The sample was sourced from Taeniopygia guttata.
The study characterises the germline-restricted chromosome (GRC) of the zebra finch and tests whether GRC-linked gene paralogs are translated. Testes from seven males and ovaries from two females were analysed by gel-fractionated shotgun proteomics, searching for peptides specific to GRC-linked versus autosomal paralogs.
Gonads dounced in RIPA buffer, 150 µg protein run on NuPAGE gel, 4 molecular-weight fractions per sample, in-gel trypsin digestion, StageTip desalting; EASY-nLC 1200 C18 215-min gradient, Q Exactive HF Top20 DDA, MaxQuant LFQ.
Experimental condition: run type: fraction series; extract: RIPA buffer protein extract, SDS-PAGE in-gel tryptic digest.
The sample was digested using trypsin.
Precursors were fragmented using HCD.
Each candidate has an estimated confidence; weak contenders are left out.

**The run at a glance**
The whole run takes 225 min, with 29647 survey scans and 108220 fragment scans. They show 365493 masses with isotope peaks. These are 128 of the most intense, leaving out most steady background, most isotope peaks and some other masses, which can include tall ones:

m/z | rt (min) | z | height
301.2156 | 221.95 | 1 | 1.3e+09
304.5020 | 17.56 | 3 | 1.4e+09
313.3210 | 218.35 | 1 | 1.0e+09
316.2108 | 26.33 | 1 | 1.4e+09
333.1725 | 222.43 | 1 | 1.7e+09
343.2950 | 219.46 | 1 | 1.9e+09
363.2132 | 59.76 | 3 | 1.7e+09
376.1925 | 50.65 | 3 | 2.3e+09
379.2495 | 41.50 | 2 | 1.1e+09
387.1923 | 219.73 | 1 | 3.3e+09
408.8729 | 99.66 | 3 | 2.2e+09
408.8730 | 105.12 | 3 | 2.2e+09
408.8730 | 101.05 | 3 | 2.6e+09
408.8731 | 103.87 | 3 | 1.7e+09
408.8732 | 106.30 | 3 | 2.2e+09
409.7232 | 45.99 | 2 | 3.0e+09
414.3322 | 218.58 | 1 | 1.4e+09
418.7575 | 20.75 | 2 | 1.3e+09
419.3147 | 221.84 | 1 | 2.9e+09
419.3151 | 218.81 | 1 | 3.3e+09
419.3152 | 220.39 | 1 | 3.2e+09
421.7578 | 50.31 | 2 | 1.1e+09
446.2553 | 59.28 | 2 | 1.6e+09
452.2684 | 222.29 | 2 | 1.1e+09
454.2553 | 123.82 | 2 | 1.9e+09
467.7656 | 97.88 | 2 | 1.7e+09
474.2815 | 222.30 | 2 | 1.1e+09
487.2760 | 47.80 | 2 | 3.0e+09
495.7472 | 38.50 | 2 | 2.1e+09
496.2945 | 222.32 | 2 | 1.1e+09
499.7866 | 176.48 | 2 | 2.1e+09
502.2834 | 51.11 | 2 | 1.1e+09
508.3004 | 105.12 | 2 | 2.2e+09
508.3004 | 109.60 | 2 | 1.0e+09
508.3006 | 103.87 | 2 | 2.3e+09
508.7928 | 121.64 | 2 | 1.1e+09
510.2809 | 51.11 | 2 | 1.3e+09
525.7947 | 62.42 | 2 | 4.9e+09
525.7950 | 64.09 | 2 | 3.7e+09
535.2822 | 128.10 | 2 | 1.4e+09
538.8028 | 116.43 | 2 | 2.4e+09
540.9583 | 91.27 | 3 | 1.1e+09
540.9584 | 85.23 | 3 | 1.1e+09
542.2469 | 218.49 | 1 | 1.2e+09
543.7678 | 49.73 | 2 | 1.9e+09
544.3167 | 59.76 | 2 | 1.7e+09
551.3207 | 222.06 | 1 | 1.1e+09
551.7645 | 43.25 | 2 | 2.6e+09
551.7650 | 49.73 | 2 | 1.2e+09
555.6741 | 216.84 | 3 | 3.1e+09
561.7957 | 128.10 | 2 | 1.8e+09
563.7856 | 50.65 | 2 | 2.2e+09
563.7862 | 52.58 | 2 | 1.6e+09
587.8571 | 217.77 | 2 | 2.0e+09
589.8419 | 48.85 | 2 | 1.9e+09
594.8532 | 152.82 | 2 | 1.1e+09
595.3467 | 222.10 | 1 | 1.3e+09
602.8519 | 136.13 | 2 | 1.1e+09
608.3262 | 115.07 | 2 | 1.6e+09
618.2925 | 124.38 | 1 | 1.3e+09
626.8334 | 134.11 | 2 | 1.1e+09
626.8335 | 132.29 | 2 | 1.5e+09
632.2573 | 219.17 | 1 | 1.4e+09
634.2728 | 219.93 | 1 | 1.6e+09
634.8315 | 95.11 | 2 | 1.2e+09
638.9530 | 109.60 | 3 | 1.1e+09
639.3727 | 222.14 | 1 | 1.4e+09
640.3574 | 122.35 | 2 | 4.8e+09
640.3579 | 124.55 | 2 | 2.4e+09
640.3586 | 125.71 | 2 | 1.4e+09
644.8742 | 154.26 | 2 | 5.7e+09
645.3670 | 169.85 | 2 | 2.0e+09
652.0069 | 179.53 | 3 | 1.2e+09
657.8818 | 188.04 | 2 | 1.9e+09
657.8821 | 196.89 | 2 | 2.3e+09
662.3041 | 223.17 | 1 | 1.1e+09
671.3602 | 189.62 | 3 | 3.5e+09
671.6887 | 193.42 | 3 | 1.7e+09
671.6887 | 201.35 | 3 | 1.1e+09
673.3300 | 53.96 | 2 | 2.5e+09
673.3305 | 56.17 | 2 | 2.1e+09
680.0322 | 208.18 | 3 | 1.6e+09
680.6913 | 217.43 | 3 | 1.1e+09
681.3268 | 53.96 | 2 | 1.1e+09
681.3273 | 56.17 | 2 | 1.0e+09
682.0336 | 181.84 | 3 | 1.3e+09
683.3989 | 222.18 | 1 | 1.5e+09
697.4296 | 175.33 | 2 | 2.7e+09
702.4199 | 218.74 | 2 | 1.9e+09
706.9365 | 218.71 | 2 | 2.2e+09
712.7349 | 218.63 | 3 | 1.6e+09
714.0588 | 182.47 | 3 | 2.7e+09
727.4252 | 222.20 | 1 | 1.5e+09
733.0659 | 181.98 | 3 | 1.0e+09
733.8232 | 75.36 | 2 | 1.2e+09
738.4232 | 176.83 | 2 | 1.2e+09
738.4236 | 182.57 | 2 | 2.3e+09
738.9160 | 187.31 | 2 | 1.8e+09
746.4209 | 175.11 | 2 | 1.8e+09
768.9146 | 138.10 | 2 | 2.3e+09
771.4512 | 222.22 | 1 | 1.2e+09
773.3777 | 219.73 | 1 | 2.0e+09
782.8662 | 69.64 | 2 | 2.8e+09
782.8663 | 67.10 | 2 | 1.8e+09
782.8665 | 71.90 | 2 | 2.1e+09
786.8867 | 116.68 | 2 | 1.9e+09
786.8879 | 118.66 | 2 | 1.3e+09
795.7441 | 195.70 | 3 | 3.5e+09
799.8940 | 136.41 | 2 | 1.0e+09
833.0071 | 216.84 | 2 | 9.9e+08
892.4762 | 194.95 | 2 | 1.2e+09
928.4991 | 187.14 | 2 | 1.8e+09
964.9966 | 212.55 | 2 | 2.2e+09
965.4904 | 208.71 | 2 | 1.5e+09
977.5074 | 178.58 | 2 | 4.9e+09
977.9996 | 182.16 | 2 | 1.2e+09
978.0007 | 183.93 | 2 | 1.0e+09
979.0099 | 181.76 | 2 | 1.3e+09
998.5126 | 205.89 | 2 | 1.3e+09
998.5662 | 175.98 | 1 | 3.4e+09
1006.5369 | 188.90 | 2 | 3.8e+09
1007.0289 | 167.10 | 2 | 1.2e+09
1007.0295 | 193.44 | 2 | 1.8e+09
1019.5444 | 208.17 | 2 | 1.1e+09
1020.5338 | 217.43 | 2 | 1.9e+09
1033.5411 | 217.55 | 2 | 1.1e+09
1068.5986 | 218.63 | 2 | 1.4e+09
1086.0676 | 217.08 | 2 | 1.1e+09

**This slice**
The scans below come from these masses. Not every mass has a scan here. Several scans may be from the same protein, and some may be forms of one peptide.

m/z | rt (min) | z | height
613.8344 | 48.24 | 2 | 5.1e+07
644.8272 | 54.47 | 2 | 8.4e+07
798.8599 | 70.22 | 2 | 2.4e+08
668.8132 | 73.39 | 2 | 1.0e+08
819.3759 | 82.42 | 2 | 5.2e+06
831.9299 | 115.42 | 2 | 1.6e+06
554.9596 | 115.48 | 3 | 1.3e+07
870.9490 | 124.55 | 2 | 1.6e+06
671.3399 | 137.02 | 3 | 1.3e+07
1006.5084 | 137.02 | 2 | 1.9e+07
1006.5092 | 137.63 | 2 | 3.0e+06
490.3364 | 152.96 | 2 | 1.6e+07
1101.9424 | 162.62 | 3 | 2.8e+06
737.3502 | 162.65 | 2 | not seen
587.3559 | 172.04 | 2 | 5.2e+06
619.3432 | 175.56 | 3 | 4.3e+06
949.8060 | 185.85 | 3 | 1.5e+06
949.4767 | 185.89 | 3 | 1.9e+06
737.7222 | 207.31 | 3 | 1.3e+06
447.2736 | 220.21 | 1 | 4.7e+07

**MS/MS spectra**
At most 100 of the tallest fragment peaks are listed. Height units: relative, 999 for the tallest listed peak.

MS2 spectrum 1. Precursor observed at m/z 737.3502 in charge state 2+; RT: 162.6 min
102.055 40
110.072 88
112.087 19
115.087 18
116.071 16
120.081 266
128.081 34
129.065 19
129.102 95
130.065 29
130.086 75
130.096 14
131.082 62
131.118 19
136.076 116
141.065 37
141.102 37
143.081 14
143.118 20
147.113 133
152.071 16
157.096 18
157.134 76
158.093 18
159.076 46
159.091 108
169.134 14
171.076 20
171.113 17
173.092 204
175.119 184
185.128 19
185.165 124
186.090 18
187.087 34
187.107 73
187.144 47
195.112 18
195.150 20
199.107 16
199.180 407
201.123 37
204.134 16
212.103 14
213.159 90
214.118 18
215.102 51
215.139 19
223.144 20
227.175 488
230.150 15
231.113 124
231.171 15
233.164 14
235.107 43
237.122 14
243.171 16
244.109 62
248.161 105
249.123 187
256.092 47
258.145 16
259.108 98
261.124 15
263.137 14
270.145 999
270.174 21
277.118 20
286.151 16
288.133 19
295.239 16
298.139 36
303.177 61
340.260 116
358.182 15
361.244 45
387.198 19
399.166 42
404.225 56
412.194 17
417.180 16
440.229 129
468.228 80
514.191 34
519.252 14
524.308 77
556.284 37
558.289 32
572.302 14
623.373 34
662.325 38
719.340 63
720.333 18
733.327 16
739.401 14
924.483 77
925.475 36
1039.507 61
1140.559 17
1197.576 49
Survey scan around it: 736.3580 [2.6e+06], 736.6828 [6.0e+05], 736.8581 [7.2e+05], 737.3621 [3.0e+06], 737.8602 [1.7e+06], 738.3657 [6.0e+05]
Fragment ions:
y(1)+ +K: 147.113
y(2)+ +T: 248.161
y(3)+ +L: 361.244
y(4)+ +Y: 524.308
y(5)+ +V: 623.373
y(7)+ +WD: 924.483
y(8)+ +D: 1039.507
y(9)+ +T: 1140.559
y(10)+ +G: 1197.576
b(2)+ +EF: 277.118
y(1)-H2O+: 129.102
y(1)-NH3+: 130.086
y(2)-H2O+: 230.150
b(2)-H2O+: 259.108
b(4)-H2O+: 417.180
a(1)+: 102.055
a(2)+: 249.123
F immonium: 120.081
Y immonium: 136.076
W immonium: 159.091
Plausible peptides:
* EFGTDWDVYLTK | confident, 99%
Protein: Cytidine deaminase (CDA, A0A674H8N6)

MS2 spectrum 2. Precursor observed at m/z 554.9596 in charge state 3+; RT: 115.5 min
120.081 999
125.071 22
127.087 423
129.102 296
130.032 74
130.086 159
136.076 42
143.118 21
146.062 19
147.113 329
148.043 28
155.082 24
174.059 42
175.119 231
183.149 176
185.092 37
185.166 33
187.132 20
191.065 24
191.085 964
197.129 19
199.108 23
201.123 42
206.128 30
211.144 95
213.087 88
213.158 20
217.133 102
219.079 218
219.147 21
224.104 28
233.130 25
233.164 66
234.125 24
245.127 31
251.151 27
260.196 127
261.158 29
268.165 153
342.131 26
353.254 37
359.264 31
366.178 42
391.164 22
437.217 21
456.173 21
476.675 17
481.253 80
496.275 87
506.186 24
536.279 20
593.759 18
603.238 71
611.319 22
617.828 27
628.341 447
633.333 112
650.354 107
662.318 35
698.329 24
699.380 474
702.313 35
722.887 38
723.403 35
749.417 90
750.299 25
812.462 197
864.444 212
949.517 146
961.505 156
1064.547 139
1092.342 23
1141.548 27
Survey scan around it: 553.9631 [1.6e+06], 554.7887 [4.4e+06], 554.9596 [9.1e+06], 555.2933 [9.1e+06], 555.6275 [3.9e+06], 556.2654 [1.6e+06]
Fragment ions:
y(1)+ +R: 175.119
y(5)+: 628.341
y(6)+ +A: 699.380
y(7)+ +L: 812.462
y(8)+ +H: 949.517
y(9)+ +D: 1064.547
y(11)++ +GI: 617.828
b(2)+ +M(ox)A: 219.079
y(5)-NH3+: 611.319
y(14)-H2O++: 749.417
b(2)-CH4SO+: 155.082
b(7)-CH4SO+: 650.354
a(2)+: 191.085
PLG internal: 268.165
IDH internal: 366.178
DHLA internal: 437.217
PLGID internal: 496.275
PLGIDH internal: 633.333
Plausible peptides:
* M(ox)APLGIDHLAPNLER | confident, 99%
Protein: Heterogeneous nuclear ribonucleoprotein M (HNRNPM, H0YRQ7)

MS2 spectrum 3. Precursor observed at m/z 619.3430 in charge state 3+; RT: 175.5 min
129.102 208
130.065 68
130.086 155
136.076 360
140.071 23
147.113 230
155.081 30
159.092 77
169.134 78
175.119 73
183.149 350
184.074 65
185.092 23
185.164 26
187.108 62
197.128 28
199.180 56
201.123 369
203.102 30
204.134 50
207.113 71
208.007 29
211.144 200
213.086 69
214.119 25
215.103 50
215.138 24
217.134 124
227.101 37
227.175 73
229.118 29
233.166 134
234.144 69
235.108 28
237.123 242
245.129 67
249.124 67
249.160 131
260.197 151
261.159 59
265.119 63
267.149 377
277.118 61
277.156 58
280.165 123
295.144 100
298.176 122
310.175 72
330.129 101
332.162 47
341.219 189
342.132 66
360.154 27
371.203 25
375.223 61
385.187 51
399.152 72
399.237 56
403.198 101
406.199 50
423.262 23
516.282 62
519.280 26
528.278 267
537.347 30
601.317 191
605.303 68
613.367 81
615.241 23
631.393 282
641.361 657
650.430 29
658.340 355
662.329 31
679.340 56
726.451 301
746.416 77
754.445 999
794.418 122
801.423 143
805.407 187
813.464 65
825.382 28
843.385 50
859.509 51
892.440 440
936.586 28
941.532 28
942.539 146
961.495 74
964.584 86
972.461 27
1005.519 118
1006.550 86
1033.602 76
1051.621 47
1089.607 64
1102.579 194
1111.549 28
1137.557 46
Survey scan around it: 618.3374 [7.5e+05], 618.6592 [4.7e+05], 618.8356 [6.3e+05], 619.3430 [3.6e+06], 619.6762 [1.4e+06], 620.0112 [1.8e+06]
Fragment ions:
y(1)+ +K: 147.113
y(2)+ +L: 260.197
y(3)+ +D: 375.223
y(5)+ +PE: 601.317
y(6)+ +G: 658.340
y(7)+ +F: 805.407
y(8)+ +S: 892.440
y(9)+ +L: 1005.519
y(10)+ +P: 1102.579
b(3)+ +RLE: 399.237
b(4)+ +E: 528.278
b(5)+ +L: 641.361
b(6)+ +L: 754.445
b(8)+ +PL: 964.584
b(9)+ +S: 1051.621
y(1)-H2O+: 129.102
y(1)-NH3+: 130.086
b(9)-H2O+: 1033.602
a(5)+: 613.367
a(6)+: 726.451
a(8)+: 936.586
PLS-H2O internal: 280.165
PLS internal: 298.176
PED internal: 342.132
GPED internal: 399.152
Plausible peptides:
* RLEELLPLSFGPEDLK | confident, 99%
Protein: Cytidine deaminase (CDA, A0A674H8N6)

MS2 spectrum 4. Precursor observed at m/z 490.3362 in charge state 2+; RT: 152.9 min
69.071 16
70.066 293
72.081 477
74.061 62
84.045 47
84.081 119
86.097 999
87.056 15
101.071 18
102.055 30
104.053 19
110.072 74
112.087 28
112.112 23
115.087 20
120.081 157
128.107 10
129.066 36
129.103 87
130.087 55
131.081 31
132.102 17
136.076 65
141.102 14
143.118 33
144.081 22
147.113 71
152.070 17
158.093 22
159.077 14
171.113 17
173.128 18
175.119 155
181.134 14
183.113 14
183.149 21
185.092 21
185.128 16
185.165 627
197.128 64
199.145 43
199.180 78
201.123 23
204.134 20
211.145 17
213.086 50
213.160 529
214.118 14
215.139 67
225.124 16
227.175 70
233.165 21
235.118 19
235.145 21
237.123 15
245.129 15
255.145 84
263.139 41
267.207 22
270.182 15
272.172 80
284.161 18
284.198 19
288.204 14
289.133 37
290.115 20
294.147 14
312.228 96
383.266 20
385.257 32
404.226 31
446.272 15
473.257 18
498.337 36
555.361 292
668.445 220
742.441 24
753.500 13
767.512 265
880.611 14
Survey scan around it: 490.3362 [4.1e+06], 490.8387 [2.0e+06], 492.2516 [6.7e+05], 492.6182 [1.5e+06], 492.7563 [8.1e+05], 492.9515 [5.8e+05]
Fragment ions:
y(1)+ +R: 175.119
y(2)+ +P: 272.172
y(3)+ +L: 385.257
y(4)+ +L: 498.337
y(5)+ +G: 555.361
y(6)+ +L: 668.445
y(7)+ +V: 767.512
b(2)+ +VI: 213.160
b(3)+ +V: 312.228
y(1)-NH3+: 158.093
y(2)-NH3+: 255.145
a(2)+: 185.165
LG-CO internal: 143.118
LG internal: 171.113
LP-CO internal: 183.149
LL-CO internal: 199.180
LP internal: 211.145
LL internal: 227.175
VLG internal: 270.182
LGL internal: 284.198
IVLG internal: 383.266
P immonium: 70.066
V immonium: 72.081
L/I immonium: 86.097
R-NH3 immonium: 112.087
Plausible peptides:
* VIVLGLLPR | confident, 99%
Protein: Platelet-activating factor acetylhydrolase IB subunit alpha2 (PAFAH1B2, A0A674HVP3)

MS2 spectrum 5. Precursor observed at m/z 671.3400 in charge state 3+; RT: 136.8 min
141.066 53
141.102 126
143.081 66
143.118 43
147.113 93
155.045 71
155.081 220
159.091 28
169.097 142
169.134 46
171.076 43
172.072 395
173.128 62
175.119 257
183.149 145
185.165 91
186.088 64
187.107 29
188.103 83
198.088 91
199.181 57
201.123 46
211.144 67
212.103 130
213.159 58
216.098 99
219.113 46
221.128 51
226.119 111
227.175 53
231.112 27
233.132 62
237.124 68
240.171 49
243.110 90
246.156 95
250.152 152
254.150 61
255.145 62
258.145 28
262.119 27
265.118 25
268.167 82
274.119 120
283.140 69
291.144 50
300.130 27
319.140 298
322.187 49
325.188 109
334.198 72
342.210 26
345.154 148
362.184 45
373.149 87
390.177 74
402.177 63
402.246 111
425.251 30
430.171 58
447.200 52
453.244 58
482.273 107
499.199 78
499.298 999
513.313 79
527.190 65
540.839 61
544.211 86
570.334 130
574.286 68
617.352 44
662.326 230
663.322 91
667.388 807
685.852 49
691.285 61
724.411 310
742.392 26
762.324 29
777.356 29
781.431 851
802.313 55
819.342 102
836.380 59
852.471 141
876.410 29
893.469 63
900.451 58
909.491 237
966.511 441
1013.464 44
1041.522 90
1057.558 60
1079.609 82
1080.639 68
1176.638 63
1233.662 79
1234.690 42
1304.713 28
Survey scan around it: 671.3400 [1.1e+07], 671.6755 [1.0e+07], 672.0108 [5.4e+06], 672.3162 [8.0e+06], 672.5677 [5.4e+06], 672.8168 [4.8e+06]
Fragment ions:
y(1)+ +R: 175.119
y(2)+ +A: 246.156
y(4)+ +GV: 402.246
y(5)+ +P: 499.298
y(5)++: 250.152
y(6)+ +A: 570.334
y(7)+ +P: 667.388
y(7)++: 334.198
y(8)+ +G: 724.411
y(9)+ +G: 781.431
y(10)+ +A: 852.471
y(11)+ +G: 909.491
y(12)+ +G: 966.511
y(14)+ +PL: 1176.638
y(15)+ +G: 1233.662
y(16)+ +A: 1304.713
b(2)+ +GN: 172.072
b(3)+ +F: 319.140
b(4)+ +A: 390.177
b(5)+ +G: 447.200
y(5)-NH3+: 482.273
b(2)-NH3+: 155.045
b(4)-NH3+: 373.149
b(5)-NH3+: 430.171
b(6)-NH3+: 544.211
b(7)-NH3+: 691.285
b(8)-NH3+: 762.324
b(9)-NH3+: 819.342
a(3)+: 291.144
a(4)+: 362.184
PA-CO internal: 141.102
GP internal: 155.081
PA internal: 169.097
PL-CO internal: 183.149
GGA internal: 186.088
PL internal: 211.144
GGP internal: 212.103
FA internal: 219.113
AGP internal: 226.119
AGN internal: 243.110
PGV internal: 254.150
NF internal: 262.119
GPL internal: 268.167
AGGP internal: 283.140
GPLG internal: 325.188
PLGGAG internal: 453.244
Plausible peptides:
* GNFAGNFAGPLGGAGGPAPGVAR | confident, 99%
Protein: Heterogeneous nuclear ribonucleoprotein M (HNRNPM, H0YRQ7)

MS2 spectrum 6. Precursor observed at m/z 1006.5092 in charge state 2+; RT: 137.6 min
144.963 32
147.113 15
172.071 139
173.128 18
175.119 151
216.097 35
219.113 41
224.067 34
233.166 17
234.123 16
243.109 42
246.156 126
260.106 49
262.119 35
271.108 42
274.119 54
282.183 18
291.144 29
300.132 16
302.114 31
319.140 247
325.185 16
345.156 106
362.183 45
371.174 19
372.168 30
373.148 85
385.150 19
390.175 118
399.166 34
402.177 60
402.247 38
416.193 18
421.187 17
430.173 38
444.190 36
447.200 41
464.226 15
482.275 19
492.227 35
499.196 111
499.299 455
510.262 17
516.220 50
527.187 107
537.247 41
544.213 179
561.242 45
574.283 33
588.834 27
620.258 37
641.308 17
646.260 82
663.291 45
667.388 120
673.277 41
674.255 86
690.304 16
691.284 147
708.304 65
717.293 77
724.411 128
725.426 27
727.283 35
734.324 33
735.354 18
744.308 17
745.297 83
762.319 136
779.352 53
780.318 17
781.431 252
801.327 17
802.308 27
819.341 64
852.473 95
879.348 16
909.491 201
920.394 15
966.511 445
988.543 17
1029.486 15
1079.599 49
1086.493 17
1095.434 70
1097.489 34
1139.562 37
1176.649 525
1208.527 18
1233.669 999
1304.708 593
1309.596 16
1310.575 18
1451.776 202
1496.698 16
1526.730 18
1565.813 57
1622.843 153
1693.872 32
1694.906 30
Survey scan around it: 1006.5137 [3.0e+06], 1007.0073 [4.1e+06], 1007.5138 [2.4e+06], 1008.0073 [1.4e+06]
Same neutral mass as scan 5, at another charge. Shared peaks include that scan's y(8)+, y(9)+, y(10)+, y(11)+, y(12)+, y(14)+, y(15)+ and y(16)+.
Fragment ions:
y(1)+ +R: 175.119
y(2)+ +A: 246.156
y(4)+ +GV: 402.247
y(5)+ +P: 499.299
y(7)+ +PA: 667.388
y(8)+ +G: 724.411
y(9)+ +G: 781.431
y(10)+ +A: 852.473
y(11)+ +G: 909.491
y(12)+ +G: 966.511
y(13)+ +L: 1079.599
y(14)+ +P: 1176.649
y(14)++: 588.834
y(15)+ +G: 1233.669
y(16)+ +A: 1304.708
y(17)+ +F: 1451.776
y(18)+ +N: 1565.813
y(19)+ +G: 1622.843
y(20)+ +A: 1693.872
b(2)+ +GN: 172.071
b(3)+ +F: 319.140
b(4)+ +A: 390.175
b(5)+ +G: 447.200
b(6)+ +N: 561.242
b(7)+ +F: 708.304
b(8)+ +A: 779.352
y(5)-NH3+: 482.275
b(3)-NH3+: 302.114
b(4)-H2O+: 372.168
b(4)-NH3+: 373.148
b(5)-NH3+: 430.173
b(6)-NH3+: 544.213
b(7)-H2O+: 690.304
b(7)-NH3+: 691.284
b(8)-NH3+: 762.319
b(9)-NH3+: 819.341
b(11)-NH3+: 1029.486
b(12)-NH3+: 1086.493
b(18)-NH3+: 1496.698
a(3)+: 291.144
a(4)+: 362.183
FA internal: 219.113
NF-CO internal: 234.123
AGN internal: 243.109
NF internal: 262.119
GPLG internal: 325.185
Plausible peptides:
* GNFAGNFAGPLGGAGGPAPGVAR | confident, 98%
Protein: Heterogeneous nuclear ribonucleoprotein M (HNRNPM, H0YRQ7)

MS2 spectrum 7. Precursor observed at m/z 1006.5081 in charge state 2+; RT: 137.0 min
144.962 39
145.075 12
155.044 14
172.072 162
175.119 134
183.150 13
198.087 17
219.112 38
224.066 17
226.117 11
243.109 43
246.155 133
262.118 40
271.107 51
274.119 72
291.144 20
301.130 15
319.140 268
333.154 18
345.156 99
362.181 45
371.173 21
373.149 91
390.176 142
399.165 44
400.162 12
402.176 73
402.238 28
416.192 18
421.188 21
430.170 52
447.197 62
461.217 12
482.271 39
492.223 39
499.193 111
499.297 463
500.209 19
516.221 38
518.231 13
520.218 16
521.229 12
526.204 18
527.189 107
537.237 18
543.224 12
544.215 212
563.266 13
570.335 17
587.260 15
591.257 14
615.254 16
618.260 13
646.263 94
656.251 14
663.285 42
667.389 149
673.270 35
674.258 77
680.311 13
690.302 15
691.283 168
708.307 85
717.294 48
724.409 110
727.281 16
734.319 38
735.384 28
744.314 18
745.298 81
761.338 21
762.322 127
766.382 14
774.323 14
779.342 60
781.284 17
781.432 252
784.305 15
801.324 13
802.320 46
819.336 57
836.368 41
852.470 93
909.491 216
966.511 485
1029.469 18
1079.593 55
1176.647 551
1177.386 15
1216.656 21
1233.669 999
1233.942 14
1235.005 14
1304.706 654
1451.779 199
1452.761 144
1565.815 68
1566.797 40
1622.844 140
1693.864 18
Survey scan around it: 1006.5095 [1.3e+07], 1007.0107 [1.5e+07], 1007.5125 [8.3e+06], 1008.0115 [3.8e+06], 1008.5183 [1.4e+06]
The same precursor as scan 6. The peaks in common include that scan's y(13)+, y(14)+, y(15)+, y(16)+, y(17)+, y(18)+, y(19)+ and y(20)+.
Fragment ions:
y(1)+ +R: 175.119
y(2)+ +A: 246.155
y(5)+ +PGV: 499.297
y(6)+ +A: 570.335
y(7)+ +P: 667.389
y(8)+ +G: 724.409
y(9)+ +G: 781.432
y(10)+ +A: 852.470
y(11)+ +G: 909.491
y(12)+ +G: 966.511
y(13)+ +L: 1079.593
y(14)+ +P: 1176.647
y(15)+ +G: 1233.669
y(16)+ +A: 1304.706
y(17)+ +F: 1451.779
y(18)+ +N: 1565.815
y(19)+ +G: 1622.844
y(20)+ +A: 1693.864
b(2)+ +GN: 172.072
b(3)+ +F: 319.140
b(4)+ +A: 390.176
b(5)+ +G: 447.197
b(7)+ +NF: 708.307
b(8)+ +A: 779.342
b(9)+ +G: 836.368
y(5)-NH3+: 482.271
b(2)-NH3+: 155.044
b(3)-H2O+: 301.130
b(4)-NH3+: 373.149
b(5)-NH3+: 430.170
b(6)-NH3+: 544.215
b(7)-H2O+: 690.302
b(7)-NH3+: 691.283
b(8)-H2O+: 761.338
b(8)-NH3+: 762.322
b(9)-NH3+: 819.336
b(11)-NH3+: 1029.469
a(3)+: 291.144
a(4)+: 362.181
a(7)+: 680.311
FA internal: 219.112
AGP internal: 226.117
AGN internal: 243.109
NF internal: 262.118
NFA internal: 333.154
Plausible peptides:
* GNFAGNFAGPLGGAGGPAPGVAR | confident, 99%
Protein: Heterogeneous nuclear ribonucleoprotein M (HNRNPM, H0YRQ7)

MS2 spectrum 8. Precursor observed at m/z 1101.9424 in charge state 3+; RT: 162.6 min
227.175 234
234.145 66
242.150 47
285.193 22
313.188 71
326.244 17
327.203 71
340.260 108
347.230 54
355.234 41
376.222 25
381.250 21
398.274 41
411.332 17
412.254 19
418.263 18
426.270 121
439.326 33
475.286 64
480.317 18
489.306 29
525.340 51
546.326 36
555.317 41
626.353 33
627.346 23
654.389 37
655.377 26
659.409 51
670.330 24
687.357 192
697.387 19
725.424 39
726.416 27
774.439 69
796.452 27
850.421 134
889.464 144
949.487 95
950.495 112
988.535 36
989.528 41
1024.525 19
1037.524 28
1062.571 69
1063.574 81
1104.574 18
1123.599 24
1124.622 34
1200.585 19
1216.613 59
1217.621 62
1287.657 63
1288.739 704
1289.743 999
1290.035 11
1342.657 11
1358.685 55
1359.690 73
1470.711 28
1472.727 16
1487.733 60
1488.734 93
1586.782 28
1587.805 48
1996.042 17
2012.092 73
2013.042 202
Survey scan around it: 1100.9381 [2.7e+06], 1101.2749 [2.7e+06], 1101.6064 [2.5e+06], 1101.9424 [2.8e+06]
Fragment ions:
y(8)+: 1063.574
y(10)+ +II: 1289.743
b(2)+ +IL: 227.175
b(3)+ +V: 326.244
b(4)+ +L: 439.326
b(11)++: 627.346
b(17)++: 949.487
a(4)+: 411.332
Plausible peptides:
* ILVLISHSQDFLNGVC(cam)TNIIHMHNRKLK with an M+3 precursor | unlikely, 35%
* anything else | likely, 65%
Protein: ATP-binding cassette sub-family F member 2 (ABCF2, A0A674GFG1), if the peptide is right

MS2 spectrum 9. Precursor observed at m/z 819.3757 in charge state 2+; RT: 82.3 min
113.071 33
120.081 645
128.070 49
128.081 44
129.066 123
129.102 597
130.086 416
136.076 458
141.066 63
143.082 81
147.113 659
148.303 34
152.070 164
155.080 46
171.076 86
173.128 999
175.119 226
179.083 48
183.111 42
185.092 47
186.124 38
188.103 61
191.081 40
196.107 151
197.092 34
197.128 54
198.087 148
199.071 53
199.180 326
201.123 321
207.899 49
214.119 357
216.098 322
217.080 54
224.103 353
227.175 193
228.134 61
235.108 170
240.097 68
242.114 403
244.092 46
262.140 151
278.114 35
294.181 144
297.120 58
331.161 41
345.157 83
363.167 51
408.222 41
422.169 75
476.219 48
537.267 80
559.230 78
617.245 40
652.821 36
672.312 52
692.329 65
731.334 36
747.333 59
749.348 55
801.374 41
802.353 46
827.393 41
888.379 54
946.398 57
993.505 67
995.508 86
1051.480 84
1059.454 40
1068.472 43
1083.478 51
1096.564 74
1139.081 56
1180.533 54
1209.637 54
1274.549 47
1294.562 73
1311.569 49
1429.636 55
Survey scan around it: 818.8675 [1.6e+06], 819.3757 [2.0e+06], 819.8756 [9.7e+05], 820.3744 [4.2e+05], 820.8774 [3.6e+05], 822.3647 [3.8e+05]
Fragment ions: -
Plausible peptides: unknown

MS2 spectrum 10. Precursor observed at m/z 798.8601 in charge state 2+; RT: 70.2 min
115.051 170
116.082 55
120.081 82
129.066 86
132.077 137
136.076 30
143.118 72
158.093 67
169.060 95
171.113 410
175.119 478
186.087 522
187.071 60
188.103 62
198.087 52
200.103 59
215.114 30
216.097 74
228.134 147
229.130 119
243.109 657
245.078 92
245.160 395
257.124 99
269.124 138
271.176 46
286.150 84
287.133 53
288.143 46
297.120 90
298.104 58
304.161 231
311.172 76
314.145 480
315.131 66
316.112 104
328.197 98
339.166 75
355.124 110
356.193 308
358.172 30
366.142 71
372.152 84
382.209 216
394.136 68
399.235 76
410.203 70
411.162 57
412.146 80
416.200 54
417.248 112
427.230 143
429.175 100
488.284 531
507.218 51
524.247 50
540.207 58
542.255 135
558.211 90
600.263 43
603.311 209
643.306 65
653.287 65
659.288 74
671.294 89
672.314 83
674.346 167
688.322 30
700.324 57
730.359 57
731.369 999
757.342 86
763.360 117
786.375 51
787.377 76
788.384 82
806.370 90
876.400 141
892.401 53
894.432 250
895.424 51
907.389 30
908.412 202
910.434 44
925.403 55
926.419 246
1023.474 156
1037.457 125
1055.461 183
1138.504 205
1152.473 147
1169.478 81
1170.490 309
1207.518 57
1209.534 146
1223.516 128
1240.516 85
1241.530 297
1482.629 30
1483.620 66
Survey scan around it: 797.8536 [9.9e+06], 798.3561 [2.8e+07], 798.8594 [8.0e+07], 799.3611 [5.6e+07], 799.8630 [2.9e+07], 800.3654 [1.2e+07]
Fragment ions: -
Plausible peptides: unidentified

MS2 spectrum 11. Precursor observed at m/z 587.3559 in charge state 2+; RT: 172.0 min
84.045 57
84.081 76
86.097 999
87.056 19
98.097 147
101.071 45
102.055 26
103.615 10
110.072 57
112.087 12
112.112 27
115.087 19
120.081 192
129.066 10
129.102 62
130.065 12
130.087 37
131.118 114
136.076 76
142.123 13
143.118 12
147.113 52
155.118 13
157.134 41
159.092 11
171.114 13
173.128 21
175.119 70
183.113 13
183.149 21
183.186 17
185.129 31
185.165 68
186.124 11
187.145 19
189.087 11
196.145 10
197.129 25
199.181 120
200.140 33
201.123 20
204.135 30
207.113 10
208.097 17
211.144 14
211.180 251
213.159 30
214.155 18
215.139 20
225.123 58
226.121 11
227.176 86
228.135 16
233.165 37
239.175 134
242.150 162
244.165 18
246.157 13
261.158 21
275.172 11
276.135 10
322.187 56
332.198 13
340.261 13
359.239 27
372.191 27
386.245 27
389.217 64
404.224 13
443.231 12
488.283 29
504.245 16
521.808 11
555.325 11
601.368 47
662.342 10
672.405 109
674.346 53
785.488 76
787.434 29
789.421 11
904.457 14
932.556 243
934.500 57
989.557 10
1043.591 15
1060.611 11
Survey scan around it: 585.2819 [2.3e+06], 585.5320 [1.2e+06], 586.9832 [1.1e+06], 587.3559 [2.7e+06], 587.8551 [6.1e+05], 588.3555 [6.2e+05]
Fragment ions:
y(1)+ +R: 175.119
y(2)+ +A: 246.157
y(3)+ +I: 359.239
y(4)+ +E: 488.283
y(5)+ +I: 601.368
y(6)+ +A: 672.405
y(7)+ +L: 785.488
y(8)+ +F: 932.556
y(9)+ +Q: 1060.611
b(2)+ +IQ: 242.150
b(3)+ +F: 389.217
y(9)-NH3+: 1043.591
y(9)-H2O++: 521.808
b(2)-NH3+: 225.123
b(3)-NH3+: 372.191
b(5)-H2O+: 555.325
a(2)+: 214.155
LA-CO internal: 157.134
LA internal: 185.129
FL-CO internal: 233.165
FL internal: 261.158
QF internal: 276.135
FLA internal: 332.198
E-H2O immonium: 84.045
L/I immonium: 86.097
Q immonium: 101.071
E immonium: 102.055
R-NH3 immonium: 112.087
F immonium: 120.081
Plausible peptides:
* IQFLAIEIAR | confident, 99%
Protein: Polysaccharide biosynthesis domain-containing protein (A0A674GSB7)

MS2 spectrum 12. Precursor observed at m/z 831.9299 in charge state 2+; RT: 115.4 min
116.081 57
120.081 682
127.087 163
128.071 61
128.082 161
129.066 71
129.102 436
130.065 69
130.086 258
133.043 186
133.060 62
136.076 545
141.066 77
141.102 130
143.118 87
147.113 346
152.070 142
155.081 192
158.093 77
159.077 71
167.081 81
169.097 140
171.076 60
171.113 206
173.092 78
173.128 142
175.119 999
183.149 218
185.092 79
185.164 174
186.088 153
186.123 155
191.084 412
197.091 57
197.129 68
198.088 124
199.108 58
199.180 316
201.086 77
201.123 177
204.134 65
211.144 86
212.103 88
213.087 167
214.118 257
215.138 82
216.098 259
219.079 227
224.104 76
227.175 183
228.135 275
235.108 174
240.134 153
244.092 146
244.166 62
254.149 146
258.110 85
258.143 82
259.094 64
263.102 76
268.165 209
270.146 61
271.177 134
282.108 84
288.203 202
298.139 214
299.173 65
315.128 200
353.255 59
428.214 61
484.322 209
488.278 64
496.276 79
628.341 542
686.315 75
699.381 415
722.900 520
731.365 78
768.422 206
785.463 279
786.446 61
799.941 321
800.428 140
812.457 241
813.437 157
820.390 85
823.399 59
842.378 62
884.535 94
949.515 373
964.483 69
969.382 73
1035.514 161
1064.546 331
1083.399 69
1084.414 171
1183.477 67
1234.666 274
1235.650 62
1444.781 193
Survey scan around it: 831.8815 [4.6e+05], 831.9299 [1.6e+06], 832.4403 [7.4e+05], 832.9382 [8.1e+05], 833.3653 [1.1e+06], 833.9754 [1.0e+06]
The same neutral mass as scan 2, at another charge and at about the same time. Recurring here: scan 2's b(2)+, y(1)+, y(5)+, y(6)+, y(7)+, y(8)+ and y(9)+.
Fragment ions:
y(1)+ +R: 175.119
y(5)+: 628.341
y(6)+ +A: 699.381
y(7)+ +L: 812.457
y(8)+ +H: 949.515
y(9)+ +D: 1064.546
y(11)+ +GI: 1234.666
y(13)+ +PL: 1444.781
y(13)++: 722.900
b(2)+ +M(ox)A: 219.079
b(9)+: 964.483
b(10)+ +A: 1035.514
y(1)-NH3+: 158.093
b(2)-CH4SO+: 155.081
a(2)+: 191.084
PLG internal: 268.165
PLGID internal: 496.276
Plausible peptides:
* M(ox)APLGIDHLAPNLER | probable, 90%
Protein: Heterogeneous nuclear ribonucleoprotein M (HNRNPM, H0YRQ7)

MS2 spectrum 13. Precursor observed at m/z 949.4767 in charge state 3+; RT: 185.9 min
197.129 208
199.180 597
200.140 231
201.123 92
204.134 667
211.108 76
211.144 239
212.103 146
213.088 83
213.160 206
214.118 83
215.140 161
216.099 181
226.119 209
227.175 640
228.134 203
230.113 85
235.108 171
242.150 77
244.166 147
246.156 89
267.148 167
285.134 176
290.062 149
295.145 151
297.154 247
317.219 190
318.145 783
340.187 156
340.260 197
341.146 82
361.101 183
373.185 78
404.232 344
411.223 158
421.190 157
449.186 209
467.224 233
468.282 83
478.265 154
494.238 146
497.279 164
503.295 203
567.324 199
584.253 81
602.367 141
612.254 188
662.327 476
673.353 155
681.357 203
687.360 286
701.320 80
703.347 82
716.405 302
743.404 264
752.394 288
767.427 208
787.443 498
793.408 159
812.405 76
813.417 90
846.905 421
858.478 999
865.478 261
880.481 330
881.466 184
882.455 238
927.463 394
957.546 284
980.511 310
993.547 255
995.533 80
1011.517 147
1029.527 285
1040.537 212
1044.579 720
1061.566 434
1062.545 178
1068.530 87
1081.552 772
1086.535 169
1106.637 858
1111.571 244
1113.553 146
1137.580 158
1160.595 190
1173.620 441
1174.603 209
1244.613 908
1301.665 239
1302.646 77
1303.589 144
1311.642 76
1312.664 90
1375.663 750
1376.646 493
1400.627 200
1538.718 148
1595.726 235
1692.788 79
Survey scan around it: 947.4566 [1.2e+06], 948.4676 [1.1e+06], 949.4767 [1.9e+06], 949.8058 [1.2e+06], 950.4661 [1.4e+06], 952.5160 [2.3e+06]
Fragment ions:
y(2)+ +AR: 246.156
y(5)+ +VSA: 503.295
y(6)+ +V: 602.367
y(7)+ +N: 716.405
y(8)+ +A: 787.443
y(9)+ +A: 858.478
y(10)+ +V: 957.546
y(11)+ +S: 1044.579
y(12)+ +E: 1173.620
y(13)+ +Q: 1301.665
b(5)+: 468.282
b(9)+: 882.455
b(10)+ +F: 1029.527
b(11)+ +G: 1086.535
b(13)+ +PQ: 1311.642
b(8)-H2O+: 793.408
b(10)-H2O+: 1011.517
b(11)-H2O+: 1068.530
SAA-H2O internal: 212.103
SAA internal: 230.113
VAA internal: 242.150
AFGP internal: 373.185
Plausible peptides:
* SPLGLVDEAFGPQSM(ox)QESVAANVVSAAR | probable, 90%
Protein: Synaptopodin-2 (SYNPO2, A0A674GTT0)

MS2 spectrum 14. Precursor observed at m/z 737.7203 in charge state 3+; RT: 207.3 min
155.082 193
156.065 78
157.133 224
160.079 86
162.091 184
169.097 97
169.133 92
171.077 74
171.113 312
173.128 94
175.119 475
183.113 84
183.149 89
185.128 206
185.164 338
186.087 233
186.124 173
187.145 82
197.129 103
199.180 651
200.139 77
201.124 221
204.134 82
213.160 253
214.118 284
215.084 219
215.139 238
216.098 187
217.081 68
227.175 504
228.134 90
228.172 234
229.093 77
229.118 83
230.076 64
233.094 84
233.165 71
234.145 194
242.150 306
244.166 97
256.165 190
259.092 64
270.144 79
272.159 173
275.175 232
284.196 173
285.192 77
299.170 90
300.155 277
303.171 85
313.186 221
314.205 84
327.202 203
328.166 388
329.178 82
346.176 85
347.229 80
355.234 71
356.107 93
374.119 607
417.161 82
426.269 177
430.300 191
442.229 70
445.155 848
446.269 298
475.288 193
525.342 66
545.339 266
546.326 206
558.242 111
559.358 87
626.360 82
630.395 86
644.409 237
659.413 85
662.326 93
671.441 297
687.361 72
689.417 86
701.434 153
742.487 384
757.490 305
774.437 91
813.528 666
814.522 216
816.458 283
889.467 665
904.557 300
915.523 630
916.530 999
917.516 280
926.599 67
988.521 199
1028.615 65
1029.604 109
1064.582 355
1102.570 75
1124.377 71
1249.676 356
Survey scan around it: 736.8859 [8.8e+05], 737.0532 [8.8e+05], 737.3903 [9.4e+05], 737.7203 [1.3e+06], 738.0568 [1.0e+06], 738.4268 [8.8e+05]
Fragment ions: -
Plausible peptides: no peptide assigned

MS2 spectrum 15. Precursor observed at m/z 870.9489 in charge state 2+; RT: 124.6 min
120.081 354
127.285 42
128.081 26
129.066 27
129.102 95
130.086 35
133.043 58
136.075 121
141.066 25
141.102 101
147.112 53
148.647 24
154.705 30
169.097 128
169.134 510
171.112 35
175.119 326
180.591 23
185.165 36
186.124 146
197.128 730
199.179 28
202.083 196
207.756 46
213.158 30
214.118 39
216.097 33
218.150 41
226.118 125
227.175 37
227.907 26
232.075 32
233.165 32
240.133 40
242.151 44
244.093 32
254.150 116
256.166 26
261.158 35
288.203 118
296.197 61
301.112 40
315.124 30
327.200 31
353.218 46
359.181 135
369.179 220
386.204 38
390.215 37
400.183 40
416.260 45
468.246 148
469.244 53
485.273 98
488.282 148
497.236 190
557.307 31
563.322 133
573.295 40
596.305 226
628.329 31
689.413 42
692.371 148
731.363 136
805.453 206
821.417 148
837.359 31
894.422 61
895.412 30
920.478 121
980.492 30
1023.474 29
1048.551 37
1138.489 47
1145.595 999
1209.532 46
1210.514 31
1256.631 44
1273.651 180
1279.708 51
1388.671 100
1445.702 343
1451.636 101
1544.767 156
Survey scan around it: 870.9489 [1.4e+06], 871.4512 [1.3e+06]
Fragment ions:
y(1)+ +R: 175.119
y(2)+ +I: 288.203
y(3)+ +Q: 416.260
y(4)+ +F: 563.322
y(5)+ +E: 692.371
y(6)+ +I: 805.453
y(7)+ +D: 920.478
y(8)+ +Q: 1048.551
y(9)+ +P: 1145.595
y(9)++: 573.295
y(10)+ +Q: 1273.651
y(11)+ +D: 1388.671
y(12)+ +G: 1445.702
y(13)+ +V: 1544.767
b(2)+ +VP: 197.128
b(3)+ +V: 296.197
b(4)+ +G: 353.218
b(5)+ +D: 468.246
b(6)+ +Q: 596.305
b(8)+ +PQ: 821.417
y(10)-NH3+: 1256.631
y(10)-H2O++: 628.329
a(2)+: 169.134
DQ-CO internal: 216.097
QP internal: 226.118
QI internal: 242.151
DQ internal: 244.093
PVG internal: 254.150
GDQ internal: 301.112
PVGD internal: 369.179
VGDQ internal: 400.183
PVGDQ internal: 497.236
F immonium: 120.081
Plausible peptides:
* VPVGDQPQDIEFQIR | confident, 99%
Protein: dynamin GTPase (A0A674GSH4)

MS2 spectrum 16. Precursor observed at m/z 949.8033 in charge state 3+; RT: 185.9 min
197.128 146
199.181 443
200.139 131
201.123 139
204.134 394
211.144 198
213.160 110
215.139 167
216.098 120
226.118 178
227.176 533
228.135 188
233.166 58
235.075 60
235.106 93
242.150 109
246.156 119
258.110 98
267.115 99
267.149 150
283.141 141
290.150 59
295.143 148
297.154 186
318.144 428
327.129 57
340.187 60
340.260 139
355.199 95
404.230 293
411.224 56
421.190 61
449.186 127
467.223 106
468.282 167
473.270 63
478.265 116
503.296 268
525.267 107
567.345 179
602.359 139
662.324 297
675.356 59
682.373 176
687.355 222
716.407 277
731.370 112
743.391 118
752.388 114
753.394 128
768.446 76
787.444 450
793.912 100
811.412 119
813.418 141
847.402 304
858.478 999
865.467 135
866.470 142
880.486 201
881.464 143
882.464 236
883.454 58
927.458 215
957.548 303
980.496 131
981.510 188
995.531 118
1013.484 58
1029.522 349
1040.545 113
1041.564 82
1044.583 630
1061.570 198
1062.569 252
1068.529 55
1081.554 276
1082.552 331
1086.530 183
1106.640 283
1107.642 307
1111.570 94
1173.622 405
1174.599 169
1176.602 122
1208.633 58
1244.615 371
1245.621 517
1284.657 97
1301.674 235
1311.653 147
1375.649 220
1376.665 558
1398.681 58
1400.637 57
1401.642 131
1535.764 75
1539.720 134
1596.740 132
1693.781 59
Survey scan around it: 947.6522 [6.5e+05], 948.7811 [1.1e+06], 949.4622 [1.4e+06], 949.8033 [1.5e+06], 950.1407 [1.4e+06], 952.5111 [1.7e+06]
Fragment ions:
y(2)+ +AR: 246.156
y(4)+ +SA: 404.230
y(5)+ +V: 503.296
y(6)+ +V: 602.359
y(7)+ +N: 716.407
y(8)+ +A: 787.444
y(9)+ +A: 858.478
y(10)+ +V: 957.548
y(11)+ +S: 1044.583
y(12)+ +E: 1173.622
y(13)+ +Q: 1301.674
y(15)+ +SM(ox): 1535.764
b(4)+: 355.199
b(5)+ +L: 468.282
b(6)+ +V: 567.345
b(7)+ +D: 682.373
b(8)+ +E: 811.412
b(9)+ +A: 882.464
b(10)+ +F: 1029.522
b(11)+ +G: 1086.530
b(13)+ +PQ: 1311.653
b(14)+ +S: 1398.681
y(13)-NH3+: 1284.657
b(11)-H2O+: 1068.529
VAA internal: 242.150
GPQ internal: 283.141
Plausible peptides:
* SPLGLVDEAFGPQSM(ox)QESVAANVVSAAR with an M+1 precursor | confident, 98%
Protein: Synaptopodin-2 (SYNPO2, A0A674GTT0)

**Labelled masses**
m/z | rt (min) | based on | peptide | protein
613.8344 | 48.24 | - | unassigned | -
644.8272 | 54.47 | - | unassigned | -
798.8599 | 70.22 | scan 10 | unassigned | -
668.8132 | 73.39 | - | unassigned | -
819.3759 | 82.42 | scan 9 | unassigned | -
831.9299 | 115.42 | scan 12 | M(ox)APLGIDHLAPNLER | HNRNPM
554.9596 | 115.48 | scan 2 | M(ox)APLGIDHLAPNLER | HNRNPM
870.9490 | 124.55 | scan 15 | VPVGDQPQDIEFQIR | dynamin GTPase (A0A674GSH4)
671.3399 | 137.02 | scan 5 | GNFAGNFAGPLGGAGGPAPGVAR | HNRNPM
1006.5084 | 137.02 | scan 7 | GNFAGNFAGPLGGAGGPAPGVAR | HNRNPM
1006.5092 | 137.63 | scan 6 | GNFAGNFAGPLGGAGGPAPGVAR | HNRNPM
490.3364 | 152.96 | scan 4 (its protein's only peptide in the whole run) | VIVLGLLPR | PAFAH1B2 (rests on one peptide)
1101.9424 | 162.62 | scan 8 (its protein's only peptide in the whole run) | ILVLISHSQDFLNGVC(cam)TNIIHMHNRKLK with an M+3 precursor (only a guess) | ABCF2, if the peptide is right (rests on one peptide)
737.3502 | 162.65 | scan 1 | EFGTDWDVYLTK | CDA
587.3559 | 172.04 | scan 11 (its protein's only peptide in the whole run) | IQFLAIEIAR | Polysaccharide biosynthesis domain-containing protein (A0A674GSB7) (rests on one peptide)
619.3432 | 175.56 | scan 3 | RLEELLPLSFGPEDLK | CDA
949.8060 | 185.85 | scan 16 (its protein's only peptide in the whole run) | SPLGLVDEAFGPQSM(ox)QESVAANVVSAAR with an M+1 precursor | SYNPO2 (rests on one peptide)
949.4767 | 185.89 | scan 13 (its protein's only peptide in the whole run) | SPLGLVDEAFGPQSM(ox)QESVAANVVSAAR | SYNPO2 (rests on one peptide)
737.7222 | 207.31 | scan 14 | unassigned | -
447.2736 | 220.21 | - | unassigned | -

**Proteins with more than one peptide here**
- Scans 1 and 3: 2 peptides of Cytidine deaminase (CDA, A0A674H8N6). These scans cover residues 115-126 and 135-150 of its 152 residues.
- Scans 2, 5, 6, 7 and 12: 2 peptides of Heterogeneous nuclear ribonucleoprotein M (HNRNPM, H0YRQ7). These scans cover residues 608-622 and 765-787 of its 867 residues.